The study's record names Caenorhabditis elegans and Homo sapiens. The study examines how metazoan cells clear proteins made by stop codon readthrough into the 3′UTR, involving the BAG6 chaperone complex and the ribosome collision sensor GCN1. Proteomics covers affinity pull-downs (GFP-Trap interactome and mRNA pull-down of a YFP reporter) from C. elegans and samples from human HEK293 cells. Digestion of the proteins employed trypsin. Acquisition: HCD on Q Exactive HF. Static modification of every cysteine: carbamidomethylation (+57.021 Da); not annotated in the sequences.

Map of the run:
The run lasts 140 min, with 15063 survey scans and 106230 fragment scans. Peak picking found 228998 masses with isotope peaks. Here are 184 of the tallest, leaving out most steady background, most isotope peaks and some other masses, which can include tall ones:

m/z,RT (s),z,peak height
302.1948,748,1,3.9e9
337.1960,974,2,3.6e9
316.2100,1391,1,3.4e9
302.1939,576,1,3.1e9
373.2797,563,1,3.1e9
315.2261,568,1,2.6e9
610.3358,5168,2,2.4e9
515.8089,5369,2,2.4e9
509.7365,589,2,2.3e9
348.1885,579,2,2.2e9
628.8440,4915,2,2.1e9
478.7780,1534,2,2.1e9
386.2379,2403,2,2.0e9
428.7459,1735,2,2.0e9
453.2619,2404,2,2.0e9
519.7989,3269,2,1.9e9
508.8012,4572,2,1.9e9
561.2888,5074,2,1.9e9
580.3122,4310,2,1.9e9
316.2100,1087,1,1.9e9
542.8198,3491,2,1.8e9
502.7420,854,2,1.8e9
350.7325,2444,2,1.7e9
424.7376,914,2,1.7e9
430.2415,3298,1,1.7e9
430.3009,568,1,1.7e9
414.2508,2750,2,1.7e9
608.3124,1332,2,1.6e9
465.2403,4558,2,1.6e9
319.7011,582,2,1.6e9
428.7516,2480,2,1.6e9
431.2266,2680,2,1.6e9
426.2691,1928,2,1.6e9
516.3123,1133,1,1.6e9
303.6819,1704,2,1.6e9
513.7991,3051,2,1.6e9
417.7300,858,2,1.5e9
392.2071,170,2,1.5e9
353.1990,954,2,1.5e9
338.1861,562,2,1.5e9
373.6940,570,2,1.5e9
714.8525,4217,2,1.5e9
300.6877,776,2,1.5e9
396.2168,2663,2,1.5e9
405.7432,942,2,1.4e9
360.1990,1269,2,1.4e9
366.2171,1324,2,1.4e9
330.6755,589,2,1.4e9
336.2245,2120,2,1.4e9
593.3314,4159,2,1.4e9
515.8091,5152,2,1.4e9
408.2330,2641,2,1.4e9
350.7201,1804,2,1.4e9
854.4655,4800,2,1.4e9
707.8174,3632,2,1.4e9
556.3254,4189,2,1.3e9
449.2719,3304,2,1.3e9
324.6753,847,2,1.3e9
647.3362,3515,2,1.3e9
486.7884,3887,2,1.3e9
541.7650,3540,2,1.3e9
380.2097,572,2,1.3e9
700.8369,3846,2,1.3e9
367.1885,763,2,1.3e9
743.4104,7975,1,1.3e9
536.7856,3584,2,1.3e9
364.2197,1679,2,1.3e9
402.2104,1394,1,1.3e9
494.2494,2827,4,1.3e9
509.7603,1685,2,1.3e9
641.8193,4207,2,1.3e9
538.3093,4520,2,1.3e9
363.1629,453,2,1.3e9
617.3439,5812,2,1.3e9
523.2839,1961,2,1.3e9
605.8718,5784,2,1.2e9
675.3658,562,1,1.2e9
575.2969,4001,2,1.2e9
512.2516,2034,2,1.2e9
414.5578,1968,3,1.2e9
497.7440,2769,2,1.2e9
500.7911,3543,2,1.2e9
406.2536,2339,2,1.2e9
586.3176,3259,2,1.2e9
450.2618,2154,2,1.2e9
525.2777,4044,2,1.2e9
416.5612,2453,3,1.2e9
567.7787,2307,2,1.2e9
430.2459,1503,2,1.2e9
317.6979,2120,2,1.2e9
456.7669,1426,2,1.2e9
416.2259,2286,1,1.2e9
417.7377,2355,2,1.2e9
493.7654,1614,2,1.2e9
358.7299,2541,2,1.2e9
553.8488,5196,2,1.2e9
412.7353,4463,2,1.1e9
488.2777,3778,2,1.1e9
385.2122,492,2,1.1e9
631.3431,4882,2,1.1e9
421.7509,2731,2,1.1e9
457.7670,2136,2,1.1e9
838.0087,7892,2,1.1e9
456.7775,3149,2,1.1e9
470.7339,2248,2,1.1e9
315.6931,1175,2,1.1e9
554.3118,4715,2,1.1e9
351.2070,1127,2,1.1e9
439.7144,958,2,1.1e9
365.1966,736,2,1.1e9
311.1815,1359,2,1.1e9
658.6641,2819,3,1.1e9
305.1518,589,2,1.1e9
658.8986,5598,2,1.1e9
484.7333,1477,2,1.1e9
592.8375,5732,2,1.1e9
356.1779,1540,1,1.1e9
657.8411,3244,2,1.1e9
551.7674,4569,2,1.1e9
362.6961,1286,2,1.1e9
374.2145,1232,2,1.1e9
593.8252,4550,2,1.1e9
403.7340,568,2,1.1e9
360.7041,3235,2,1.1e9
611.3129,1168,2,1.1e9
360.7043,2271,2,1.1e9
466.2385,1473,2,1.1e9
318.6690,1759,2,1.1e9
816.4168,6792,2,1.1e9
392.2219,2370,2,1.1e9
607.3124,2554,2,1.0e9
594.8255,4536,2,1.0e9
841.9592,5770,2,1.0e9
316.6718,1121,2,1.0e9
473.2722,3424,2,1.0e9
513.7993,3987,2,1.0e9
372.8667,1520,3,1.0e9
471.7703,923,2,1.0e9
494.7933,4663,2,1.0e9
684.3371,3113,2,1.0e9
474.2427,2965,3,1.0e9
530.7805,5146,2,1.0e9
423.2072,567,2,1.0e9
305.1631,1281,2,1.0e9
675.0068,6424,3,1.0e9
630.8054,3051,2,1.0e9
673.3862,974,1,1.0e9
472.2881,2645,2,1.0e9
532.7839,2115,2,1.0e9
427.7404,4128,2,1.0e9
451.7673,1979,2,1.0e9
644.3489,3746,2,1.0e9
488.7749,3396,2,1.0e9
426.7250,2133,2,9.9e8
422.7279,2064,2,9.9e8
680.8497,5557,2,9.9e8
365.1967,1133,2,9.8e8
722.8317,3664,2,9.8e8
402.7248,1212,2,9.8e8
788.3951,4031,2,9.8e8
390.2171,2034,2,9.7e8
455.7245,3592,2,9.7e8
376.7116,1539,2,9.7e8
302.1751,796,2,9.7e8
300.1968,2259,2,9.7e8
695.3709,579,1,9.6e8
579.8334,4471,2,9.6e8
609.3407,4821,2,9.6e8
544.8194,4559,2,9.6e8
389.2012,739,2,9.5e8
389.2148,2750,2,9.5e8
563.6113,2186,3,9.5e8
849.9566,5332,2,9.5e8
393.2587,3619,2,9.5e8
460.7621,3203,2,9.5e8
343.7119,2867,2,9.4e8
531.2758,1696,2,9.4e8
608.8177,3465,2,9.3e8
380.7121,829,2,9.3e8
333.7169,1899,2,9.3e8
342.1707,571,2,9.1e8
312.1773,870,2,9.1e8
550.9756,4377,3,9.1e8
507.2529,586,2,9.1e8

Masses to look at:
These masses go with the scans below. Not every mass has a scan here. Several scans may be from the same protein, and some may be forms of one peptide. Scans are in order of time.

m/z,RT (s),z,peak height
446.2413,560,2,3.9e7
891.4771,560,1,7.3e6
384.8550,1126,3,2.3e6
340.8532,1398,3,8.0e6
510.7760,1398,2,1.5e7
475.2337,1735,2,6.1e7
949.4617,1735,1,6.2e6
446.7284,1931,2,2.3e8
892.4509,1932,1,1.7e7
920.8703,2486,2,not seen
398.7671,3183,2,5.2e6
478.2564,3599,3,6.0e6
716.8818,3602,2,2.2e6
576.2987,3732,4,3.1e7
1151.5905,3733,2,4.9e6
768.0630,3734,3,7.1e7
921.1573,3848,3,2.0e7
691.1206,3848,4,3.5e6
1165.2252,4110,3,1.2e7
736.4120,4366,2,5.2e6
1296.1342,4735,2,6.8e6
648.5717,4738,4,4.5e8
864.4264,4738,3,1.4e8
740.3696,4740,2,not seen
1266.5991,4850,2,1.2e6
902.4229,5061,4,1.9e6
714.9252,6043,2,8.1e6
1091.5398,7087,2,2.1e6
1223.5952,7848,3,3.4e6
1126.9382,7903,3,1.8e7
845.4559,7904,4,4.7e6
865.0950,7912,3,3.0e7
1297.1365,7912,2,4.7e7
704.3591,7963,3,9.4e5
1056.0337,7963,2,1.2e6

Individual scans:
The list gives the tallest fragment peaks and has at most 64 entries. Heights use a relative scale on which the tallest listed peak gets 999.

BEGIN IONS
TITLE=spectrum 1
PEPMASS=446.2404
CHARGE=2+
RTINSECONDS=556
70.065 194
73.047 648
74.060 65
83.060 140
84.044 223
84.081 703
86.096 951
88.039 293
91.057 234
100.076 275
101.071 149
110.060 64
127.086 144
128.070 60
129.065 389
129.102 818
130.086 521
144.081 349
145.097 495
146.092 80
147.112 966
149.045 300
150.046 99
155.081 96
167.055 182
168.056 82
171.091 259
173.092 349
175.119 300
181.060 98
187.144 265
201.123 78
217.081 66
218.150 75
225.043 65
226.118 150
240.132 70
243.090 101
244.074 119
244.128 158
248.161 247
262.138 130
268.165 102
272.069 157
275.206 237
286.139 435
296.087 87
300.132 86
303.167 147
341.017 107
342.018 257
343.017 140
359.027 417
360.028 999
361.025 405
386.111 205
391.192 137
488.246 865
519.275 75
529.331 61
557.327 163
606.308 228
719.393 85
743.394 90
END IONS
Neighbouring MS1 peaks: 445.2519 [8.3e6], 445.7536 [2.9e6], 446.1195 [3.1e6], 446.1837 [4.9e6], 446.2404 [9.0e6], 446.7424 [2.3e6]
Suggested sequence: ATLSEDKK (0.99)
Source protein: Complex I assembly factor ACAD9, mitochondrial (ACAD9, Q9H845, Homo sapiens)
Annotation: y1+ 147.112 | imm(L/I) 86.096 | y1-H2O+ 129.102 | imm(K-NH3) 84.081 | y1-NH3+ 130.086 | a2+ 145.097 | b2+ 173.092 | imm(D) 88.039 | y2+ 275.206 | y5+ 606.308 | imm(E-H2O) 84.044 | b3-H2O+ 268.165 | b2-H2O+ 155.081 | y6+ 719.393 | y4+ 519.275 | imm(T) 74.060

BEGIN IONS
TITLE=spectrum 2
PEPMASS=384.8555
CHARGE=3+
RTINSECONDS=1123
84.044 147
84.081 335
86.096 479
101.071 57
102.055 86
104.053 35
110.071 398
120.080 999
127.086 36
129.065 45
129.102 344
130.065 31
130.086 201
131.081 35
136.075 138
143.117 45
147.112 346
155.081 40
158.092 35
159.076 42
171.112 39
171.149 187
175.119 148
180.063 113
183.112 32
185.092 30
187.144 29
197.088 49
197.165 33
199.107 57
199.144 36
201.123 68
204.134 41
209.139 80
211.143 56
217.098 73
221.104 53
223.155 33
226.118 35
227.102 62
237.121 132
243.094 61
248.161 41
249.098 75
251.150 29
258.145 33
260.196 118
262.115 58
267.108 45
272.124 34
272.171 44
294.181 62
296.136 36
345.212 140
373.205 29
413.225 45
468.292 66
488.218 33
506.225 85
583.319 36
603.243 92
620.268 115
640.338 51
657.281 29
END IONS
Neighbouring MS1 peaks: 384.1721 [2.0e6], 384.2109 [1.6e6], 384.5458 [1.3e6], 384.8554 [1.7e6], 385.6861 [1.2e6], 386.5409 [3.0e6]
Suggested sequence: VEDPEEGHLK (0.65) / GTFAENSDALK (0.05)
Source protein: Polypeptide N-acetylgalactosaminyltransferase 11 (GALNT11, Q8NCW6, Homo sapiens), if the peptide is right
Annotation, taking the likeliest candidate: imm(L/I) 86.096 | imm(H) 110.071 | y1+ 147.112 | y1-H2O+ 129.102 | imm(K-NH3) 84.081 | y1-NH3+ 130.086 | imm(E-H2O) 84.044 | y2+ 260.196 | imm(E) 102.055 | a2+ 201.123 | y5+ 583.319

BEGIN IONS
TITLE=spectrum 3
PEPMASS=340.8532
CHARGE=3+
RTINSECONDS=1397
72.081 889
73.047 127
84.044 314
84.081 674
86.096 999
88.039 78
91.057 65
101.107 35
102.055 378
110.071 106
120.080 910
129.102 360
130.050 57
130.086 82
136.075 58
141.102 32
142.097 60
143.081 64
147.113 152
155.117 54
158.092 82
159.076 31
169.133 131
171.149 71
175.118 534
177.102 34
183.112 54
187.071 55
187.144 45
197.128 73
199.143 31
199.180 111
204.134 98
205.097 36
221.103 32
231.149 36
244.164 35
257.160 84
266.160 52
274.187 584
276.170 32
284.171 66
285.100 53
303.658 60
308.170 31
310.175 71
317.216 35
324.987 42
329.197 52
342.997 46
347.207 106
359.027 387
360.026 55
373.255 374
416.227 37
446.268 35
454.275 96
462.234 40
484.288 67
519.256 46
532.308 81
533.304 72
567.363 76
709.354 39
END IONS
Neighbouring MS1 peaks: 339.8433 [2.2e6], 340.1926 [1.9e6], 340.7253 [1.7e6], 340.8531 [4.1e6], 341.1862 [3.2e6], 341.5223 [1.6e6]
Suggested sequence: KFADGEVVR (0.99)
Source protein: Delta(14)-sterol reductase LBR (LBR, Q14739, Homo sapiens)
Annotation: imm(F) 120.080 | imm(V) 72.081 | imm(K-NH3) 84.081 | y2+ 274.187 | y1+ 175.118 | imm(E) 102.055 | y3+ 373.255 | imm(E-H2O) 84.044 | b3+ 347.207 | y2-NH3+ 257.160 | y1-NH3+ 158.092 | imm(D) 88.039 | y4-H2O+ 484.288 | b3-H2O+ 329.197 | b5+ 519.256 | b4+ 462.234 | a1+ 101.107 | b2+ 276.170

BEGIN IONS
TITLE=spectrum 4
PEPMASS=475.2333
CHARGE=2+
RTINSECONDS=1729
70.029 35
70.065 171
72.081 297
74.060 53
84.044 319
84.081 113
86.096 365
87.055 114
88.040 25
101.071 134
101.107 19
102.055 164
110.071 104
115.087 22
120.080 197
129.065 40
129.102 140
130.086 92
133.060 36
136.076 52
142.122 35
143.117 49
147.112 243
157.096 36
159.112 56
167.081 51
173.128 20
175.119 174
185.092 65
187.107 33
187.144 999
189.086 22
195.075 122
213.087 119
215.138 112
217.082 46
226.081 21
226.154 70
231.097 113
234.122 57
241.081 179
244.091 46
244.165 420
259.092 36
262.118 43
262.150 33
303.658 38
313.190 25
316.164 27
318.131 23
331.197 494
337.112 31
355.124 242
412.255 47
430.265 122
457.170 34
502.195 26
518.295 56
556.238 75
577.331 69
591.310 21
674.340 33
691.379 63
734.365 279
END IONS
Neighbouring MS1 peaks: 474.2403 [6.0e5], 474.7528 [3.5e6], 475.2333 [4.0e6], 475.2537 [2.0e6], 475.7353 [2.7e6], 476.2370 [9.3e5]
Suggested sequence: EENFVSPK (0.99)
Source protein: Insulin-like growth factor 2 mRNA-binding protein 3 (IGF2BP3, O00425, Homo sapiens)
Annotation: y3+ 331.197 | y2+ 244.165 | imm(E-H2O) 84.044 | imm(V) 72.081 | y1+ 147.112 | b3-H2O+ 355.124 | imm(F) 120.080 | b2-H2O+ 241.081 | imm(P) 70.065 | a1+ 102.055 | y1-H2O+ 129.102 | y4+ 430.265 | imm(N) 87.055 | a2+ 231.097 | imm(K-NH3) 84.081 | y1-NH3+ 130.086 | y2-H2O+ 226.154 | y5+ 577.331 | SP internal 185.092 | y6+ 691.379 | NF-CO internal 234.122 | VS-CO internal 159.112 | SP-H2O internal 167.081 | y4-H2O+ 412.255 | EN internal 244.091 | NF internal 262.118 | b2+ 259.092 | SP-CO internal 157.096 | VS internal 187.107 | b4-H2O+ 502.195 | y3-H2O+ 313.190 | EN-H2O internal 226.081 | imm(K) 101.107

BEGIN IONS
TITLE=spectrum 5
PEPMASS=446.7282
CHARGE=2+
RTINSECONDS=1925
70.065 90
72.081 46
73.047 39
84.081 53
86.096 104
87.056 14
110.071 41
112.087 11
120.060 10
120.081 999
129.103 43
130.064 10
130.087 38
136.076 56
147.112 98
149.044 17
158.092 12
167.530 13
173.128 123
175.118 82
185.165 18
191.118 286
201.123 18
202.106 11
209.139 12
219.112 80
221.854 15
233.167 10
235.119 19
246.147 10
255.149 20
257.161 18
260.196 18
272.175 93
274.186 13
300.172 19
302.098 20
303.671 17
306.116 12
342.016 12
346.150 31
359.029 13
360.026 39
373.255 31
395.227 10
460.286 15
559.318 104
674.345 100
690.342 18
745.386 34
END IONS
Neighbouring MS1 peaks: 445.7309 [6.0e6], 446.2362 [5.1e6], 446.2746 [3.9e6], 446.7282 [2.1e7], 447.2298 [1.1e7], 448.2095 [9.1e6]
Relative to scan 3, this peptide measures about 128.10 Da lighter. Recurring here: scan 3's y1+, y2+ and y3+. Shifted by that mass: scan 3's b3+ to 219.112 (b2+ here).
Suggested sequence: FADGEVVR (0.99)
Source protein: Delta(14)-sterol reductase LBR (LBR, Q14739, Homo sapiens)
Annotation: imm(F) 120.081 | a2+ 191.118 | y5+ 559.318 | y6+ 674.345 | y1+ 175.118 | b2+ 219.112 | imm(V) 72.081 | y7+ 745.386 | y3+ 373.255 | DGE internal 302.098 | y2-NH3+ 257.161 | y2+ 274.186 | y1-NH3+ 158.092 | imm(R-NH3) 112.087

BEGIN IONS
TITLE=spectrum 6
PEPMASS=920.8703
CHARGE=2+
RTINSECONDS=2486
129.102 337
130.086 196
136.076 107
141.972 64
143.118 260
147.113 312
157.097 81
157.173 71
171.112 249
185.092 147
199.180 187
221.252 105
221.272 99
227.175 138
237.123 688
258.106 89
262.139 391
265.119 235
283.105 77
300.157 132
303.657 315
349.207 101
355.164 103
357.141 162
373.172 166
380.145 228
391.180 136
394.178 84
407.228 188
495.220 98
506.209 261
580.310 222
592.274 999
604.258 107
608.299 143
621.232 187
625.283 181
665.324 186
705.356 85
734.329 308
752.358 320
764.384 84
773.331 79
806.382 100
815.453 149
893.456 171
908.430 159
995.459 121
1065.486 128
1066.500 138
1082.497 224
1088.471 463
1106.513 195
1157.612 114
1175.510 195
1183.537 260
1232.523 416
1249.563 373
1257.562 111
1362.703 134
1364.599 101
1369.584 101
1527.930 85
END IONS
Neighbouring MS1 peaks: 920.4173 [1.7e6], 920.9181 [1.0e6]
Suggested sequence: KEEEEAEDKEDDEDK isolated at M+3 (0.80)
Source protein: Calreticulin (CALR, P27797, Homo sapiens), if the peptide is right
Annotation: b9+ 1088.471 | y2+ 262.139 | y1-H2O+ 129.102 | y1+ 147.113 | y4+ 506.209 | y1-NH3+ 130.086 | y5+ 621.232 | y3-H2O+ 373.172 | y3+ 391.180

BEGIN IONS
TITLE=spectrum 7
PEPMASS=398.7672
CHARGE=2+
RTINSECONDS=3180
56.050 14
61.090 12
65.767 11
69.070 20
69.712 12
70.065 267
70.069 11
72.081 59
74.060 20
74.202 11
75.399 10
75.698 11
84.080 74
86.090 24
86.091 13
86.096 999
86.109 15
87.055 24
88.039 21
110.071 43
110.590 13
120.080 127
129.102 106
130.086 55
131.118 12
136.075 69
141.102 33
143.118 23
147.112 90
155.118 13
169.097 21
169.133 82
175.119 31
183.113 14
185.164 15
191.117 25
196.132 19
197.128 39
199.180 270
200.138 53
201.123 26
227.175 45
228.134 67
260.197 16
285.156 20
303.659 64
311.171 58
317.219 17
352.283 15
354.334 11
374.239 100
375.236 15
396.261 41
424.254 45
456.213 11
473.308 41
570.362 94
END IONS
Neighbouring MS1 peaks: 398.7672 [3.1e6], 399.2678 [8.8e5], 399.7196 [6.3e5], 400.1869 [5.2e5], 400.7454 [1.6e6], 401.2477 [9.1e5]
Suggested sequence: ILPVGGIK (0.85)
Source protein: Lon protease homolog, mitochondrial (LONP1, P36776, Homo sapiens)
Annotation: imm(L/I) 86.096 | a2+ 199.180 | imm(P) 70.065 | y1-H2O+ 129.102 | y4+ 374.239 | y6+ 570.362 | y1+ 147.112 | PV-CO internal 169.133 | imm(K-NH3) 84.080 | GGI internal 228.134 | imm(V) 72.081 | PVGG internal 311.171 | y1-NH3+ 130.086 | b2+ 227.175 | PVGGI internal 424.254 | y5+ 473.308 | PV internal 197.128 | y3+ 317.219 | y2+ 260.197

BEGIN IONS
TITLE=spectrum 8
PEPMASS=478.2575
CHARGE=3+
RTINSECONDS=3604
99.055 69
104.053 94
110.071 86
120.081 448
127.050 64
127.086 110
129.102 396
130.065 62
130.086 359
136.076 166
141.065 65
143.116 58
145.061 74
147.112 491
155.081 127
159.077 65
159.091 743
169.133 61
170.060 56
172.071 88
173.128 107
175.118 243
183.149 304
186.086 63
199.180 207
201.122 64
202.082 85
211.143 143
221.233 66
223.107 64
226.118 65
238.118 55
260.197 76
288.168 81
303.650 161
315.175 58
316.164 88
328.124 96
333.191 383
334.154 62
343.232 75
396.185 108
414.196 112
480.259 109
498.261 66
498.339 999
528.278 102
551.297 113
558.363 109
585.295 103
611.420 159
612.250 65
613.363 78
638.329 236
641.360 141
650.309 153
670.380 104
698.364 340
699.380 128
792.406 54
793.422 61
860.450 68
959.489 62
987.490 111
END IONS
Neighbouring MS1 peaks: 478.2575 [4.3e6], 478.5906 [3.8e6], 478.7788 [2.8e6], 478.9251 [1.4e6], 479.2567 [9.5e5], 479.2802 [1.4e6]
Suggested sequence: ILREEGPSAFWK (0.99)
Source protein: Electrogenic aspartate/glutamate antiporter SLC25A12, mitochondrial (SLC25A12, O75746, Homo sapiens)
Annotation: imm(W) 159.091 | y1+ 147.112 | imm(F) 120.081 | y1-H2O+ 129.102 | y2+ 333.191 | y1-NH3+ 130.086 | y5+ 638.329 | a2+ 199.180 | b5+ 641.360 | y4+ 551.297 | y3+ 480.259 | LREE internal 528.278 | y2-NH3+ 316.164 | a5+ 613.363 | y7+ 792.406

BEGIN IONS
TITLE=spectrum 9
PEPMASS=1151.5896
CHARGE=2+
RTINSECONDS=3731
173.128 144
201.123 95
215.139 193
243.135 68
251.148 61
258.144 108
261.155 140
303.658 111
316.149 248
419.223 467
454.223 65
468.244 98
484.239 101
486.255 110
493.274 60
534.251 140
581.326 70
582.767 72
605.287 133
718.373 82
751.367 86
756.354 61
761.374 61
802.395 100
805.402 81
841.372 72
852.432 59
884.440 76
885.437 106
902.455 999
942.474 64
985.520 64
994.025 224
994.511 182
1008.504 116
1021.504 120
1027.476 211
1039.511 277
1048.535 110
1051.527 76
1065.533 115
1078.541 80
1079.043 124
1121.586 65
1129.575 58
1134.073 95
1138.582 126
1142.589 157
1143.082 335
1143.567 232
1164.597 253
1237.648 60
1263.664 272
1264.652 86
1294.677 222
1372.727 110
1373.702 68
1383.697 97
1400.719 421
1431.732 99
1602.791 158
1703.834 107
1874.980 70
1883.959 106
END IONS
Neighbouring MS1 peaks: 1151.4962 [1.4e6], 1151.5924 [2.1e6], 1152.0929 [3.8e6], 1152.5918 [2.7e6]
Suggested sequence: TVDLGLTGNHGVVHPSLADSANK (0.99)
Source protein: Complex I assembly factor ACAD9, mitochondrial (ACAD9, Q9H845, Homo sapiens)
Annotation: y9+ 902.455 | y4+ 419.223 | b14+ 1400.719 | p-NH3++ 1143.082 | y10+ 1039.511 | b13+ 1263.664 | b12+ 1164.597 | b3+ 316.149 | y20++ 994.025 | y13+ 1294.677 | LT internal 215.139 | y16+ 1602.791 | p-H2O++ 1142.589 | a2+ 173.128 | y5+ 534.251 | y2+ 261.155 | y6+ 605.287 | y11+ 1138.582 | b22++ iso1 1079.043 | b21++ 1021.504 | b10+ 1008.504 | b11+ 1065.533 | a14+ 1372.727 | b5+ 486.255 | y17+ 1703.834 | y9-NH3+ 885.437 | b19+ 1883.959 | PSLAD internal 484.239 | y14+ 1431.732 | b5-H2O+ 468.244 | b14-NH3+ 1383.697 | b2+ 201.123 | y7+ 718.373 | y8+ 805.402 | b22++ 1078.541 | y21++ 1051.527 | y9-H2O+ 884.440 | b6-H2O+ 581.326 | y20-NH3++ 985.520 | b19++ 942.474 | y12+ 1237.648 | y17++ 852.432

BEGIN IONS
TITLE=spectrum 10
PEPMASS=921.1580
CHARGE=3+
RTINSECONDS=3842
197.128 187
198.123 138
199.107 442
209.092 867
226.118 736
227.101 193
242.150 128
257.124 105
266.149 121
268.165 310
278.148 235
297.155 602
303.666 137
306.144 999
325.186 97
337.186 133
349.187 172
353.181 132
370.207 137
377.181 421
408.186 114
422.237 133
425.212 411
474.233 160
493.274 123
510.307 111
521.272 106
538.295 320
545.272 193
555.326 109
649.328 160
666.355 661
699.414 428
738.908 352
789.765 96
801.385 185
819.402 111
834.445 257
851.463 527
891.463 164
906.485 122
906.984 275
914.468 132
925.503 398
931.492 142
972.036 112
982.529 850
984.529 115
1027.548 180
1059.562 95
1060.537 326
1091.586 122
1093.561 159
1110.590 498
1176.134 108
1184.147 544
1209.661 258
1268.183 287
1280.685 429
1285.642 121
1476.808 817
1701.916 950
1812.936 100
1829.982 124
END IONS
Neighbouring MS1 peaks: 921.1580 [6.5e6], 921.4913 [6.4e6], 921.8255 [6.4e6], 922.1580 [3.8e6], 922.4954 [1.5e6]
Suggested sequence: EPPAPAQQLQPQPVAVQGPEPARVEK (0.90)
Source protein: Putative divalent cation/proton antiporter TMEM165 (TMEM165, Q9HC07, Homo sapiens)
Annotation: b3-H2O+ 306.144 | y16+ 1701.916 | b2-H2O+ 209.092 | y9+ 982.529 | y14+ 1476.808 | QP internal 226.118 | PAQQLQ internal 666.355 | PAQ internal 297.155 | y22++ 1184.147 | y16++ 851.463 | y10+ 1110.590 | a2+ 199.107 | y12+ 1280.685 | y6+ 699.414 | b4-H2O+ 377.181 | PAQQ internal 425.212 | y8+ 925.503 | y14++ 738.908 | b10+ 1060.537 | PAQQL internal 538.295 | PVA internal 268.165 | y24++ 1268.183 | y17-NH3++ 906.984 | y11+ 1209.661 | b6-H2O+ 545.272 | b2+ 227.101 | PV internal 197.128 | b8-H2O+ 801.385 | y19-NH3++ 1027.548 | b5-H2O+ 474.233 | y10-NH3+ 1093.561 | QP-CO internal 198.123 | QQL internal 370.207 | PAPA internal 337.186 | PQPV internal 422.237 | b9-H2O+ 914.468 | QL internal 242.150 | y17+ 1829.982 | PQPVA internal 493.274 | y17-H2O++ 906.485 | y20-NH3++ 1091.586 | b12+ 1285.642 | PPA internal 266.149 | y18++ 972.036 | b8+ 819.402 | QQ internal 257.124 | y17-NH3+ 1812.936 | QPV internal 325.186

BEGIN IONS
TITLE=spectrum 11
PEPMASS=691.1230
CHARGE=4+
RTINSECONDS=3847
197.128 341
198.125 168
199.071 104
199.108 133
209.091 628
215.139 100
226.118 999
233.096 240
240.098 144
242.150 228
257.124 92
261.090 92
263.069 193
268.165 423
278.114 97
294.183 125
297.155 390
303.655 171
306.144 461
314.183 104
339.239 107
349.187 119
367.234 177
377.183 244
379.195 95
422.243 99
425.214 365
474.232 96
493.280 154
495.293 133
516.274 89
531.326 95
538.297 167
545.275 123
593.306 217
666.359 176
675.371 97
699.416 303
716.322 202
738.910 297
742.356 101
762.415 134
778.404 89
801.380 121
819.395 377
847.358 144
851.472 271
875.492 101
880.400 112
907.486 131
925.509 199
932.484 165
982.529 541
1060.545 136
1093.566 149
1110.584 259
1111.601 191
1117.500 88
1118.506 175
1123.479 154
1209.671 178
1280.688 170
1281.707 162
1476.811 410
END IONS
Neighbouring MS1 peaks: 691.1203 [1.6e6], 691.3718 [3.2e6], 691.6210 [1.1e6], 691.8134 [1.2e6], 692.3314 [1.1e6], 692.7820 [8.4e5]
The same neutral mass as scan 10, at another charge and at about the same time. The peaks in common include scan 10's y8+, y9+, y10+, y11+, y12+, y14+, y14++ and y16++.
Suggested sequence: EPPAPAQQLQPQPVAVQGPEPARVEK (0.90)
Source protein: Putative divalent cation/proton antiporter TMEM165 (TMEM165, Q9HC07, Homo sapiens)
Annotation: QP internal 226.118 | b2-H2O+ 209.091 | y9+ 982.529 | b3-H2O+ 306.144 | PVA internal 268.165 | y14+ 1476.811 | PAQ internal 297.155 | b8+ 819.395 | PAQQ internal 425.214 | PV internal 197.128 | y6+ 699.416 | y14++ 738.910 | y16++ 851.472 | y10+ 1110.584 | b4-H2O+ 377.183 | QL internal 242.150 | PAPAQQ internal 593.306 | y8+ 925.509 | y11+ 1209.671 | PVAV internal 367.234 | PAQQLQ internal 666.359 | y12+ 1280.688 | QP-CO internal 198.125 | PAQQL internal 538.297 | b9+ 932.484 | PQPVA internal 493.280 | y10-NH3+ 1093.566 | b10+ 1060.545 | a2+ 199.108 | PVAVQ internal 495.293 | y8-H2O+ 907.486 | b6-H2O+ 545.275 | b8-H2O+ 801.380 | b5-H2O+ 474.232 | y4+ 531.326 | QQ internal 257.124

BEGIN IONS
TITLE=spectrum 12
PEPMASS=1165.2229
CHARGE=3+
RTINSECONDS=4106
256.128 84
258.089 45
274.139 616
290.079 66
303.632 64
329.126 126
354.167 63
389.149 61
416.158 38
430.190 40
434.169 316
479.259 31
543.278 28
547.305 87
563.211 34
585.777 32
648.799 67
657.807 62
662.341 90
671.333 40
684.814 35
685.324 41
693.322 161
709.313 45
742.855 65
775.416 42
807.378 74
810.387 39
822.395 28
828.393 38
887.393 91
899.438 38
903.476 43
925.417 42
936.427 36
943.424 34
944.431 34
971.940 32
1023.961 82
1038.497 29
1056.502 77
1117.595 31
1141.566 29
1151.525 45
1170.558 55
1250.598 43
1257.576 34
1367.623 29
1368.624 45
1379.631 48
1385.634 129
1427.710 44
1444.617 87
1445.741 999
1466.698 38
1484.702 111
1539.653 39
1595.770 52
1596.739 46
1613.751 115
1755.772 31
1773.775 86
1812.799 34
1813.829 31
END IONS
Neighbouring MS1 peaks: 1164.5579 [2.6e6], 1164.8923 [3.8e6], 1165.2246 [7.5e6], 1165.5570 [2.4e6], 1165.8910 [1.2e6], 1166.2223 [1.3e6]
Suggested sequence: no peptide assigned

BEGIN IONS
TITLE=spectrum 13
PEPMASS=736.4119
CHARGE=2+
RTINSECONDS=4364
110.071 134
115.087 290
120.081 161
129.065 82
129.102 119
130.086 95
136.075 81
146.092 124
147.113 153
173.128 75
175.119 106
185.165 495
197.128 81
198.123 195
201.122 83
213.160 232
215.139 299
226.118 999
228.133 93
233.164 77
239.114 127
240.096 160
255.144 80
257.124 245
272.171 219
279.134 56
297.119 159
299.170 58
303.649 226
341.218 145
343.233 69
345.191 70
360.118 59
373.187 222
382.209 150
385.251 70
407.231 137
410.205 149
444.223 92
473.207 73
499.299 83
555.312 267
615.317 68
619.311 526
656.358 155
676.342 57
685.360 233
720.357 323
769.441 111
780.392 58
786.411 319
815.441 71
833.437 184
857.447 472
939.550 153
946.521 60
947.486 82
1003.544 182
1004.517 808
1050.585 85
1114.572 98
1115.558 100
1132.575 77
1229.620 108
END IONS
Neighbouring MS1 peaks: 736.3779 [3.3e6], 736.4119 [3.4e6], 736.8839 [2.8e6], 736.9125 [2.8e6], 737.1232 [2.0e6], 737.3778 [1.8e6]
Suggested sequence: LVQQGLLTPDM[+15.9949]LK (0.99)
Source protein: ATP-dependent RNA helicase SUPV3L1, mitochondrial (SUPV3L1, Q8IYB8, Homo sapiens)
Annotation: y5+ 619.311 | a2+ 185.165 | y6+ 720.357 | y5-CH4SO+ 555.312 | b2+ 213.160 | y7+ 833.437 | y9+ 1003.544 | y6-CH4SO+ 656.358 | y1+ 147.113 | y9-CH4SO+ 939.550 | b3+ 341.218 | y3+ 407.231 | y1-H2O+ 129.102 | y7-CH4SO+ 769.441 | y10-NH3+ 1114.572 | y1-NH3+ 130.086 | PDM[+15.9949]L internal 473.207 | y3-CH4SO+ 343.233 | y8+ 946.521 | PDM[+15.9949] internal 360.118 | QGL internal 299.170
Likely interfering peptide: ELPQFATGENLPR, charge 2, m/z 736.38; its peaks: y1+ 175.119 | y2+ 272.171 | y4+ 499.299 | y6+ 685.360 | y7+ 786.411 | y8+ 857.447 | y9+ 1004.517 | y10+ 1132.575 | y11+ 1229.620

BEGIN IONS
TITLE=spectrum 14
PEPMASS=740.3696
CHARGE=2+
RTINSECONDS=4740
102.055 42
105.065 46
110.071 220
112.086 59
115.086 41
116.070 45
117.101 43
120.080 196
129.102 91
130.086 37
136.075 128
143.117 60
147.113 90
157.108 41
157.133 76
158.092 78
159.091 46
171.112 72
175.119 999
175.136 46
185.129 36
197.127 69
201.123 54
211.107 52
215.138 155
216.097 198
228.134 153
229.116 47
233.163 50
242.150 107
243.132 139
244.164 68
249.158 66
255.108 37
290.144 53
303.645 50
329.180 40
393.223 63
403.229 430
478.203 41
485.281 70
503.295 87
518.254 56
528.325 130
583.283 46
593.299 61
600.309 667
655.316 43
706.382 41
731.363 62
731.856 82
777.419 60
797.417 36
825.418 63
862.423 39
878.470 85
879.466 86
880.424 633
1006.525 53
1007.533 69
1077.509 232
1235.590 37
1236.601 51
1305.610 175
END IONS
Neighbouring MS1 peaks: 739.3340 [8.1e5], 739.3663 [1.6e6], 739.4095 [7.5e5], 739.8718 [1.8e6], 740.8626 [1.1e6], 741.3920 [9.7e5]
Suggested sequence: SQLRDPQHDLDR (0.99)
Source protein: Cytochrome b-c1 complex subunit Rieske, mitochondrial (UQCRFS1, P47985, Homo sapiens) (or a close relative)
Annotation: y1+ 175.119 | b5+ 600.309 | y7+ 880.424 | y3+ 403.229 | b9+ 1077.509 | imm(H) 110.071 | b2+ 216.097 | b11+ 1305.610 | QL internal 242.150 | p-NH3++ 731.856 | y1-NH3+ 158.092 | b4+ 485.281 | b7+ 825.418 | p-H2O++ 731.363 | imm(R-NH3) 112.086 | y4+ 518.254 | DL-CO internal 201.123 | y2+ 290.144 | DL internal 229.116 | b5-NH3+ 583.283 | y5+ 655.316 | y1-H2O+ 157.108 | DPQH internal 478.203 | b3+ 329.180

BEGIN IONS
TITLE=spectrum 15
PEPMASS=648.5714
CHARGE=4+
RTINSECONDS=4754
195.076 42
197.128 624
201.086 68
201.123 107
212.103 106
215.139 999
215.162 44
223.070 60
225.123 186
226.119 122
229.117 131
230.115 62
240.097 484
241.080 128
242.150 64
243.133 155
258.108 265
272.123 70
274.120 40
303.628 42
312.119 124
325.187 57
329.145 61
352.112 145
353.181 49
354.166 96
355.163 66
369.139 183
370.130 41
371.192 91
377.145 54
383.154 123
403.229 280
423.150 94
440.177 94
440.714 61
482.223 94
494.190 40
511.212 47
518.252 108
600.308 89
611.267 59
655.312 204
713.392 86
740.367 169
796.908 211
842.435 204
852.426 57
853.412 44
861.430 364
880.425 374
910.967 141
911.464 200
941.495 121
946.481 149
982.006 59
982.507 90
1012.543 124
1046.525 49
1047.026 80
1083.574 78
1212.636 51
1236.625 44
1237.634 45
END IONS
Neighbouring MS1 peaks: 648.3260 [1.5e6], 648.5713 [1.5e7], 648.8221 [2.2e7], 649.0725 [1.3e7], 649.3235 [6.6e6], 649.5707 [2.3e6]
Compared with scan 14, this peptide measures about 1111.53 Da heavier. Shared peaks include scan 14's y3+, y4+, y5+ and y7+.
Suggested sequence: EIEQEAAVELSQLRDPQHDLDR (0.99)
Source protein: Cytochrome b-c1 complex subunit Rieske, mitochondrial (UQCRFS1, P47985, Homo sapiens)
Annotation: a2+ 215.139 | EQ-H2O internal 240.097 | y7+ 880.425 | y14++ 861.430 | y3+ 403.229 | EQ internal 258.108 | y13++ 796.908 | y5+ 655.312 | y15++ iso1 911.464 | b2-H2O+ 225.123 | y12++ 740.367 | b2+ 243.133 | y16++ 946.481 | y15++ 910.967 | VE internal 229.117 | PQ internal 226.119 | y4+ 518.252 | LS internal 201.123 | b3-H2O+ 354.166 | b4-H2O+ 482.223 | IEQ internal 371.192 | y17++ iso1 982.507 | y18++ iso1 1047.026 | EAA internal 272.123 | EA internal 201.086 | QL internal 242.150 | EQ-CO internal 230.115 | y7++ 440.714 | QEA internal 329.145 | y17++ 982.006 | b5-H2O+ 611.267 | y18++ 1046.525 | IEQ-H2O internal 353.181

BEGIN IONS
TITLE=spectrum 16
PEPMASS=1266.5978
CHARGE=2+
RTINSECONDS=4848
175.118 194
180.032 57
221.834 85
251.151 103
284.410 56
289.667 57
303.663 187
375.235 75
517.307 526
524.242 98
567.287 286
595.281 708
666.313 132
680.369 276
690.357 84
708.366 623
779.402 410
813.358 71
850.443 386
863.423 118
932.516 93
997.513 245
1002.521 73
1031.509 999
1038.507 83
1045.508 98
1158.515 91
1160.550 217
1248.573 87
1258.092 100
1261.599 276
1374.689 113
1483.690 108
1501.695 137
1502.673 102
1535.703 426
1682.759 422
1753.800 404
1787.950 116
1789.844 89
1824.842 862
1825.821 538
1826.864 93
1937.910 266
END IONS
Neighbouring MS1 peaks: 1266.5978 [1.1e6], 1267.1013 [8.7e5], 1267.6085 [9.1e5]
Suggested sequence: none found

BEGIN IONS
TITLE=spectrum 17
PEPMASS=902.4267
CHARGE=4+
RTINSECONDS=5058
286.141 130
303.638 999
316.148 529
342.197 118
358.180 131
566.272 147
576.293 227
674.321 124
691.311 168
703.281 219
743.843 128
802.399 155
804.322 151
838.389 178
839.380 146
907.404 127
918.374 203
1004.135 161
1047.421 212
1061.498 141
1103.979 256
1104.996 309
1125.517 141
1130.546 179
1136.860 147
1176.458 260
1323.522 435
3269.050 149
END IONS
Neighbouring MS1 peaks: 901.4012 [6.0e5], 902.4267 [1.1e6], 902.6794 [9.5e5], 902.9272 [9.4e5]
Suggested sequence: no peptide assigned

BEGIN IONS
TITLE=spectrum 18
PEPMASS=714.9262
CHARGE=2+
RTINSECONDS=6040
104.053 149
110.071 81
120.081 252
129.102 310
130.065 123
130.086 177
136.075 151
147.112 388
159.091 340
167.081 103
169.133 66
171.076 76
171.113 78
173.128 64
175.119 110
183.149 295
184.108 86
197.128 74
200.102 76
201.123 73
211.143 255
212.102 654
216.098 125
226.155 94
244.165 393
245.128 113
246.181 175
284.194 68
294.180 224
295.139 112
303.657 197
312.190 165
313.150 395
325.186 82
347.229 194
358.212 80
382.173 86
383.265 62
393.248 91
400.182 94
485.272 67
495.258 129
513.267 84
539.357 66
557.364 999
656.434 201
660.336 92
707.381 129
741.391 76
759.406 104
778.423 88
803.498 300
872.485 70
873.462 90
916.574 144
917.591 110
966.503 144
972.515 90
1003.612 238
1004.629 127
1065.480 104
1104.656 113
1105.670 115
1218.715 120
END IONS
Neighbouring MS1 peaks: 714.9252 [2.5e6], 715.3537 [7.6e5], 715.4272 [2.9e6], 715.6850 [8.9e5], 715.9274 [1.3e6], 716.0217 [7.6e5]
Suggested sequence: IPNTSLFVPLTVK (0.99)
Source protein: ATP-dependent RNA helicase SUPV3L1, mitochondrial (SUPV3L1, Q8IYB8, Homo sapiens)
Annotation: y5+ 557.364 | PN internal 212.102 | PNT internal 313.150 | y1+ 147.112 | y1-H2O+ 129.102 | y7+ 803.498 | a2+ 183.149 | b2+ 211.143 | imm(F) 120.081 | y9+ 1003.612 | PLT-H2O internal 294.180 | y6+ 656.434 | y3+ 347.229 | y1-NH3+ 130.086 | y2+ 246.181 | PLT internal 312.190 | y8+ 916.574 | b5-H2O+ 495.258 | NT internal 216.098 | y11+ 1218.715 | y10+ 1104.656 | PNT-H2O internal 295.139 | PNTS internal 400.182 | PNTSLF internal 660.336 | y7-H2O++ 393.248 | PN-CO internal 184.108 | b5+ 513.267 | b3+ 325.186 | VP internal 197.128 | SL internal 201.123 | b8+ 872.485 | a5+ 485.272 | y5-H2O+ 539.357 | VP-CO internal 169.133 | SL-CO internal 173.128

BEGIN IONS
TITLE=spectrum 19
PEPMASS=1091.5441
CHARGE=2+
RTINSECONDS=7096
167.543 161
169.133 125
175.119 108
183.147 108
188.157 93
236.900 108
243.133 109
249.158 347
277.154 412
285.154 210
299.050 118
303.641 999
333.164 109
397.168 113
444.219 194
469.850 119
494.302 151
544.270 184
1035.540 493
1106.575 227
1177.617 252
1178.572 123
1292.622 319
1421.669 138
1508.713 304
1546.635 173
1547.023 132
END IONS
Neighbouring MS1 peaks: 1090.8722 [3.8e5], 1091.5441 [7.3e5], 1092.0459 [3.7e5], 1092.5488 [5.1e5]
Suggested sequence: LYIGNLSEN[+0.9840]AAPSDLESIFK (0.90)
Source protein: Insulin-like growth factor 2 mRNA-binding protein 3 (IGF2BP3, O00425, Homo sapiens)
Annotation: y9+ 1035.540 | b2+ 277.154 | a2+ 249.158 | y12+ 1292.622 | y14+ 1508.713 | y11+ 1177.617 | y10+ 1106.575 | IGN internal 285.154 | b5-NH3+ 544.270 | y4+ 494.302 | y13+ 1421.669 | LE internal 243.133

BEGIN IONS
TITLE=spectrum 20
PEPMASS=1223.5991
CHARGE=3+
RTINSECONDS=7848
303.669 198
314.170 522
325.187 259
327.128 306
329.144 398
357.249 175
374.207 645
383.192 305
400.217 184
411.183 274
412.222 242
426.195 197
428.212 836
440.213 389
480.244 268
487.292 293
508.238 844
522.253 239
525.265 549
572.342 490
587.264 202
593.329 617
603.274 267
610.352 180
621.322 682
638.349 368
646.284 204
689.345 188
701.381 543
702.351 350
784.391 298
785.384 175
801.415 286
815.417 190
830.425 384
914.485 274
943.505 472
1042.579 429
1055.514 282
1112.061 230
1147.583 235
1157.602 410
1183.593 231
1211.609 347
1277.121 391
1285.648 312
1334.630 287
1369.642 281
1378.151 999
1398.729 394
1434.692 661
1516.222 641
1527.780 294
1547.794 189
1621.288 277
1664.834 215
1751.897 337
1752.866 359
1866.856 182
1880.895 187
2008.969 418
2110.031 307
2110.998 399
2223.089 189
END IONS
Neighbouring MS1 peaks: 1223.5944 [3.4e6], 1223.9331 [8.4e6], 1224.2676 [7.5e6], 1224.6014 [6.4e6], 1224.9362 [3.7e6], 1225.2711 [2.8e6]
Suggested sequence: VVDNPIYLSDMGAALTGAESHELQDVLEETNIPK (0.99)
Source protein: Lon protease homolog, mitochondrial (LONP1, P36776, Homo sapiens)
Annotation: y26++ 1378.151 | b5-NH3+ 508.238 | b4+ 428.212 | b6-NH3+ 621.322 | y27++ 1434.692 | PIY internal 374.207 | y28++ 1516.222 | b5+ 525.265 | y6+ 701.381 | b3+ 314.170 | y5+ 572.342 | y8+ 943.505 | y9+ 1042.579 | y18+ 2008.969 | y10+ 1157.602 | VDN internal 329.144 | y12+ 1398.729 | y24++ 1277.121 | DNPI internal 440.213 | y7+ 830.425 | b6+ 638.349 | b33-H2O++ 1752.866 | y23++ 1211.609 | y15+ 1751.897 | y11+ 1285.648 | y19+ 2110.031 | DNP internal 327.128 | b7-NH3+ 784.391 | y13+ 1527.780 | PIYL internal 487.292 | y25++ 1334.630 | b7+ 801.415 | y19++ 1055.514 | y26-NH3++ 1369.642 | y30++ 1621.288 | b8+ 914.485 | b4-NH3+ 411.183 | NPI internal 325.187 | y21++ 1147.583 | y20++ 1112.061 | y14+ 1664.834 | VDNP internal 426.195 | y20+ 2223.089 | PIYLSD internal 689.345 | y16+ 1880.895 | a4+ 400.217 | a6+ 610.352 | y3+ 357.249

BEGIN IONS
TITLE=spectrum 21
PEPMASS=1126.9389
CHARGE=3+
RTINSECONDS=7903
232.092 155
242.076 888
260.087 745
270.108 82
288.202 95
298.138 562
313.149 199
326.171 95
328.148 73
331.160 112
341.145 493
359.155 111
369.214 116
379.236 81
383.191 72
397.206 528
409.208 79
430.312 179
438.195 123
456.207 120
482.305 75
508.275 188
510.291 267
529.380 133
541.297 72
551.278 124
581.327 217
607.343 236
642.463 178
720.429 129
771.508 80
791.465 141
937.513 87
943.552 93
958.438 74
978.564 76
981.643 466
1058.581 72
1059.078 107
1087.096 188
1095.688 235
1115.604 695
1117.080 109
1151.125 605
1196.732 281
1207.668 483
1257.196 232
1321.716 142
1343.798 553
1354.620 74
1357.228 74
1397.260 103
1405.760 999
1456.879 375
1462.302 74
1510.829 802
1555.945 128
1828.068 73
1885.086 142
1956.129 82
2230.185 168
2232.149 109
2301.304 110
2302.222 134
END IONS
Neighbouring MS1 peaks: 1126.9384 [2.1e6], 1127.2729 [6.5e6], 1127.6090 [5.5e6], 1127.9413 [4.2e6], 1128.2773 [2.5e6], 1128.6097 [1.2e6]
Suggested sequence: DGSVPLPAEVLAGGCAGGSQVIFTNPLEIVK[+14.0157]IR (0.90)
Source protein: Electrogenic aspartate/glutamate antiporter SLC25A12, mitochondrial (SLC25A12, O75746, Homo sapiens)
Annotation: y27++ 1405.760 | b3-H2O+ 242.076 | y29++ 1510.829 | b3+ 260.087 | y21++ 1115.604 | y22++ 1151.125 | PAE internal 298.138 | y11+ 1343.798 | PAEV internal 397.206 | b4-H2O+ 341.145 | y23++ 1207.668 | y8+ 981.643 | y12+ 1456.879 | y10+ 1196.732 | PAEVL internal 510.291 | PLPAEV internal 607.343 | y9+ 1095.688 | y24++ 1257.196 | PAEVLA internal 581.327 | TNP internal 313.149 | y20++ 1087.096 | PLPAE internal 508.275 | y3+ 430.312 | y5+ 642.463 | y21+ 2230.185 | a3+ 232.092 | y25++ 1321.716 | y17+ 1885.086 | y4+ 529.380 | y12-NH3++ 720.429 | y13+ 1555.945 | b6-H2O+ 551.278 | b5-H2O+ 438.195 | b5+ 456.207 | a4+ 331.160 | b4+ 359.155 | y19++ iso1 1059.078 | y27-NH3++ 1397.260 | y2+ 288.202 | y18+ 1956.129 | PLPA internal 379.236 | y6+ 771.508 | y18++ 978.564 | y28++ 1462.302 | y26++ 1357.228 | y16+ 1828.068 | y19++ 1058.581

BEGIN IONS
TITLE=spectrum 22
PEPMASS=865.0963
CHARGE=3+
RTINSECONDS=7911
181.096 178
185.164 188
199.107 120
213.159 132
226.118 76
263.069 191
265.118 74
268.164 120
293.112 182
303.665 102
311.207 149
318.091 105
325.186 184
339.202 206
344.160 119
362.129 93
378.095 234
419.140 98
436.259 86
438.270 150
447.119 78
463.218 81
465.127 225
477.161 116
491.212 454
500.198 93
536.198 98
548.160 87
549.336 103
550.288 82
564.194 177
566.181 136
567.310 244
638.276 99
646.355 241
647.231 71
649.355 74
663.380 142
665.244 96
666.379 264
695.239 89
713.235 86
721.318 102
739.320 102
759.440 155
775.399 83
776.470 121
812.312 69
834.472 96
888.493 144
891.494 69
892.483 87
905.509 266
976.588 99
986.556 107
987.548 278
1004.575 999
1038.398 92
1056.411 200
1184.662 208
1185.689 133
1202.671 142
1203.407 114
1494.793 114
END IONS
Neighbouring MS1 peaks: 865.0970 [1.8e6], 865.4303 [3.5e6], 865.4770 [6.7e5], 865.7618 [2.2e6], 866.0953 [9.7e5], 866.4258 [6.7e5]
Suggested sequence: LGPAPLNLEVPTYEFTSDDM[+15.9949]VIVG (0.90)
Source protein: Cytochrome b-c1 complex subunit Rieske, mitochondrial (UQCRFS1, P47985, Homo sapiens)
Annotation: b10+ 1004.575 | PTYE internal 491.212 | b10-NH3+ 987.548 | b9+ 905.509 | PLNLEV internal 666.379 | PLNLE internal 567.310 | b7-NH3+ 646.355 | DDM[+15.9949] internal 378.095 | SDDM[+15.9949] internal 465.127 | b12-H2O+ 1184.662 | b4+ 339.202 | PLN internal 325.186 | b8-NH3+ 759.440 | PLNL internal 438.270 | a4+ 311.207 | b9-NH3+ 888.493 | b7+ 663.380 | b12+ 1202.671 | b8+ 776.470 | b3+ 268.164 | DDM[+15.9949]V internal 477.161 | b14+ 1494.793 | b10-H2O+ 986.556 | SDD internal 318.091 | b6+ 549.336 | TSDD internal 419.140 | b5+ 436.259 | GPA internal 226.118

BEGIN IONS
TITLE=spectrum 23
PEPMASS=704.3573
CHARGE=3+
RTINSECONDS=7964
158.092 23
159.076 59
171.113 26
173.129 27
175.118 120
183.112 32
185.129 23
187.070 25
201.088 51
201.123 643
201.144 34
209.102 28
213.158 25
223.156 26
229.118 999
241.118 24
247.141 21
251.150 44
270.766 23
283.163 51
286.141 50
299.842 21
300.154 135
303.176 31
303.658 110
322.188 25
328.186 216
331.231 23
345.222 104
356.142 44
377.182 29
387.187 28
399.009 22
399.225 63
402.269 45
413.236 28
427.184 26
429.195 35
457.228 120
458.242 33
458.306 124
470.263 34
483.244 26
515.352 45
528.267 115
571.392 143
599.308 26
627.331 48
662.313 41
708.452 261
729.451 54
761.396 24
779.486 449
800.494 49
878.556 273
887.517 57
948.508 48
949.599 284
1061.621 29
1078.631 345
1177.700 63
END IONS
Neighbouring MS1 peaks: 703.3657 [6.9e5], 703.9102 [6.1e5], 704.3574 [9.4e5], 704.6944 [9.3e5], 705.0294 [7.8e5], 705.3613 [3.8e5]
Suggested sequence: N[+0.9840]AVTQFVSSMSASADVLALAK (0.95)
Source protein: Cytochrome b-c1 complex subunit Rieske, mitochondrial (UQCRFS1, P47985, Homo sapiens) (or a close relative)
Annotation: y2-NH3+ 201.123 | a2+ 159.076 | y9+ 887.517 | y7+ 729.451 | b3+ 286.141 | y8+ 800.494 | y5+ 515.352 | y4+ 402.269 | b6+ 662.313 | b4+ 387.187 | b2+ 187.070 | b7+ 761.396 | y3+ 331.231

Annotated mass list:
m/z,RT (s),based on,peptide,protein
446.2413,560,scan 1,ATLSEDKK,ACAD9
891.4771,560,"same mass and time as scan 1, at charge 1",ATLSEDKK,ACAD9
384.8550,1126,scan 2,VEDPEEGHLK (uncertain),"GALNT11, if the peptide is right"
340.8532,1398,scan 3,KFADGEVVR,LBR
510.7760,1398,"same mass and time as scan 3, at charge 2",KFADGEVVR,LBR
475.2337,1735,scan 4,EENFVSPK,IGF2BP3
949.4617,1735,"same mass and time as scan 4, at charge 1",EENFVSPK,IGF2BP3
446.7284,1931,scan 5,FADGEVVR,LBR
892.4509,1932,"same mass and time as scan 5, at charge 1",FADGEVVR,LBR
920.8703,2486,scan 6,KEEEEAEDKEDDEDK isolated at M+3 (uncertain),"CALR, if the peptide is right"
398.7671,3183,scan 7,ILPVGGIK,LONP1
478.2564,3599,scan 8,ILREEGPSAFWK,SLC25A12
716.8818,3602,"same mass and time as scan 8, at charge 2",ILREEGPSAFWK,SLC25A12
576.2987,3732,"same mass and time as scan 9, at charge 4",TVDLGLTGNHGVVHPSLADSANK,ACAD9
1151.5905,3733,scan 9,TVDLGLTGNHGVVHPSLADSANK,ACAD9
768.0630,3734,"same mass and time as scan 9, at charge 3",TVDLGLTGNHGVVHPSLADSANK,ACAD9
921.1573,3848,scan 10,EPPAPAQQLQPQPVAVQGPEPARVEK,TMEM165
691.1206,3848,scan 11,EPPAPAQQLQPQPVAVQGPEPARVEK,TMEM165
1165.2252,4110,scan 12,not assigned,-
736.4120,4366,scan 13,LVQQGLLTPDM[+15.9949]LK,SUPV3L1
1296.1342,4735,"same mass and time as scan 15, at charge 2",EIEQEAAVELSQLRDPQHDLDR,UQCRFS1
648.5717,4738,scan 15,EIEQEAAVELSQLRDPQHDLDR,UQCRFS1
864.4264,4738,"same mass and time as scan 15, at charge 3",EIEQEAAVELSQLRDPQHDLDR,UQCRFS1
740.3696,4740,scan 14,SQLRDPQHDLDR,UQCRFS1 (or a close relative)
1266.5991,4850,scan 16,not assigned,-
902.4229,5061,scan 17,not assigned,-
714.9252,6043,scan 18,IPNTSLFVPLTVK,SUPV3L1
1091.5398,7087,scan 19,LYIGNLSEN[+0.9840]AAPSDLESIFK,IGF2BP3
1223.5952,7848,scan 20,VVDNPIYLSDMGAALTGAESHELQDVLEETNIPK,LONP1
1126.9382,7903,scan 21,DGSVPLPAEVLAGGCAGGSQVIFTNPLEIVK[+14.0157]IR,SLC25A12
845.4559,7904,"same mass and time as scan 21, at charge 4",DGSVPLPAEVLAGGCAGGSQVIFTNPLEIVK[+14.0157]IR,SLC25A12
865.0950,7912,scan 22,LGPAPLNLEVPTYEFTSDDM[+15.9949]VIVG,UQCRFS1
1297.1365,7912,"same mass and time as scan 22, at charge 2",LGPAPLNLEVPTYEFTSDDM[+15.9949]VIVG,UQCRFS1
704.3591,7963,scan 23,N[+0.9840]AVTQFVSSMSASADVLALAK,UQCRFS1 (or a close relative)
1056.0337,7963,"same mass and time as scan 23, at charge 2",N[+0.9840]AVTQFVSSMSASADVLALAK,UQCRFS1 (or a close relative)

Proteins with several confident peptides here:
- Scans 1 and 9: 2 peptides of Complex I assembly factor ACAD9, mitochondrial (ACAD9, Q9H845, Homo sapiens). These scans cover residues 196-203 and 478-500 of its 621 residues.
- Scans 3 and 5: 2 peptides of Delta(14)-sterol reductase LBR (LBR, Q14739, Homo sapiens). These scans cover residues 5-13 of its 615 residues.
- Scans 4 and 19: 2 peptides of Insulin-like growth factor 2 mRNA-binding protein 3 (IGF2BP3, O00425, Homo sapiens). These scans cover residues 4-23 and 476-483 of its 579 residues.
- Scans 7 and 20: 2 peptides of Lon protease homolog, mitochondrial (LONP1, P36776, Homo sapiens). These scans cover residues 324-357 and 889-896 of its 959 residues.
- Scans 8 and 21: 2 peptides of Electrogenic aspartate/glutamate antiporter SLC25A12, mitochondrial (SLC25A12, O75746, Homo sapiens). These scans cover residues 421-453 and 567-578 of its 678 residues.
- Scans 13 and 18: 2 peptides of ATP-dependent RNA helicase SUPV3L1, mitochondrial (SUPV3L1, Q8IYB8, Homo sapiens). These scans cover residues 58-70 and 737-749 of its 786 residues.
- Scans 14, 15, 22 and 23: 4 peptides of Cytochrome b-c1 complex subunit Rieske, mitochondrial (UQCRFS1, P47985, Homo sapiens). These scans cover residues 131-151, 183-204 and 251-274 of its 274 residues. 2 of the peptides could also come from a close relative.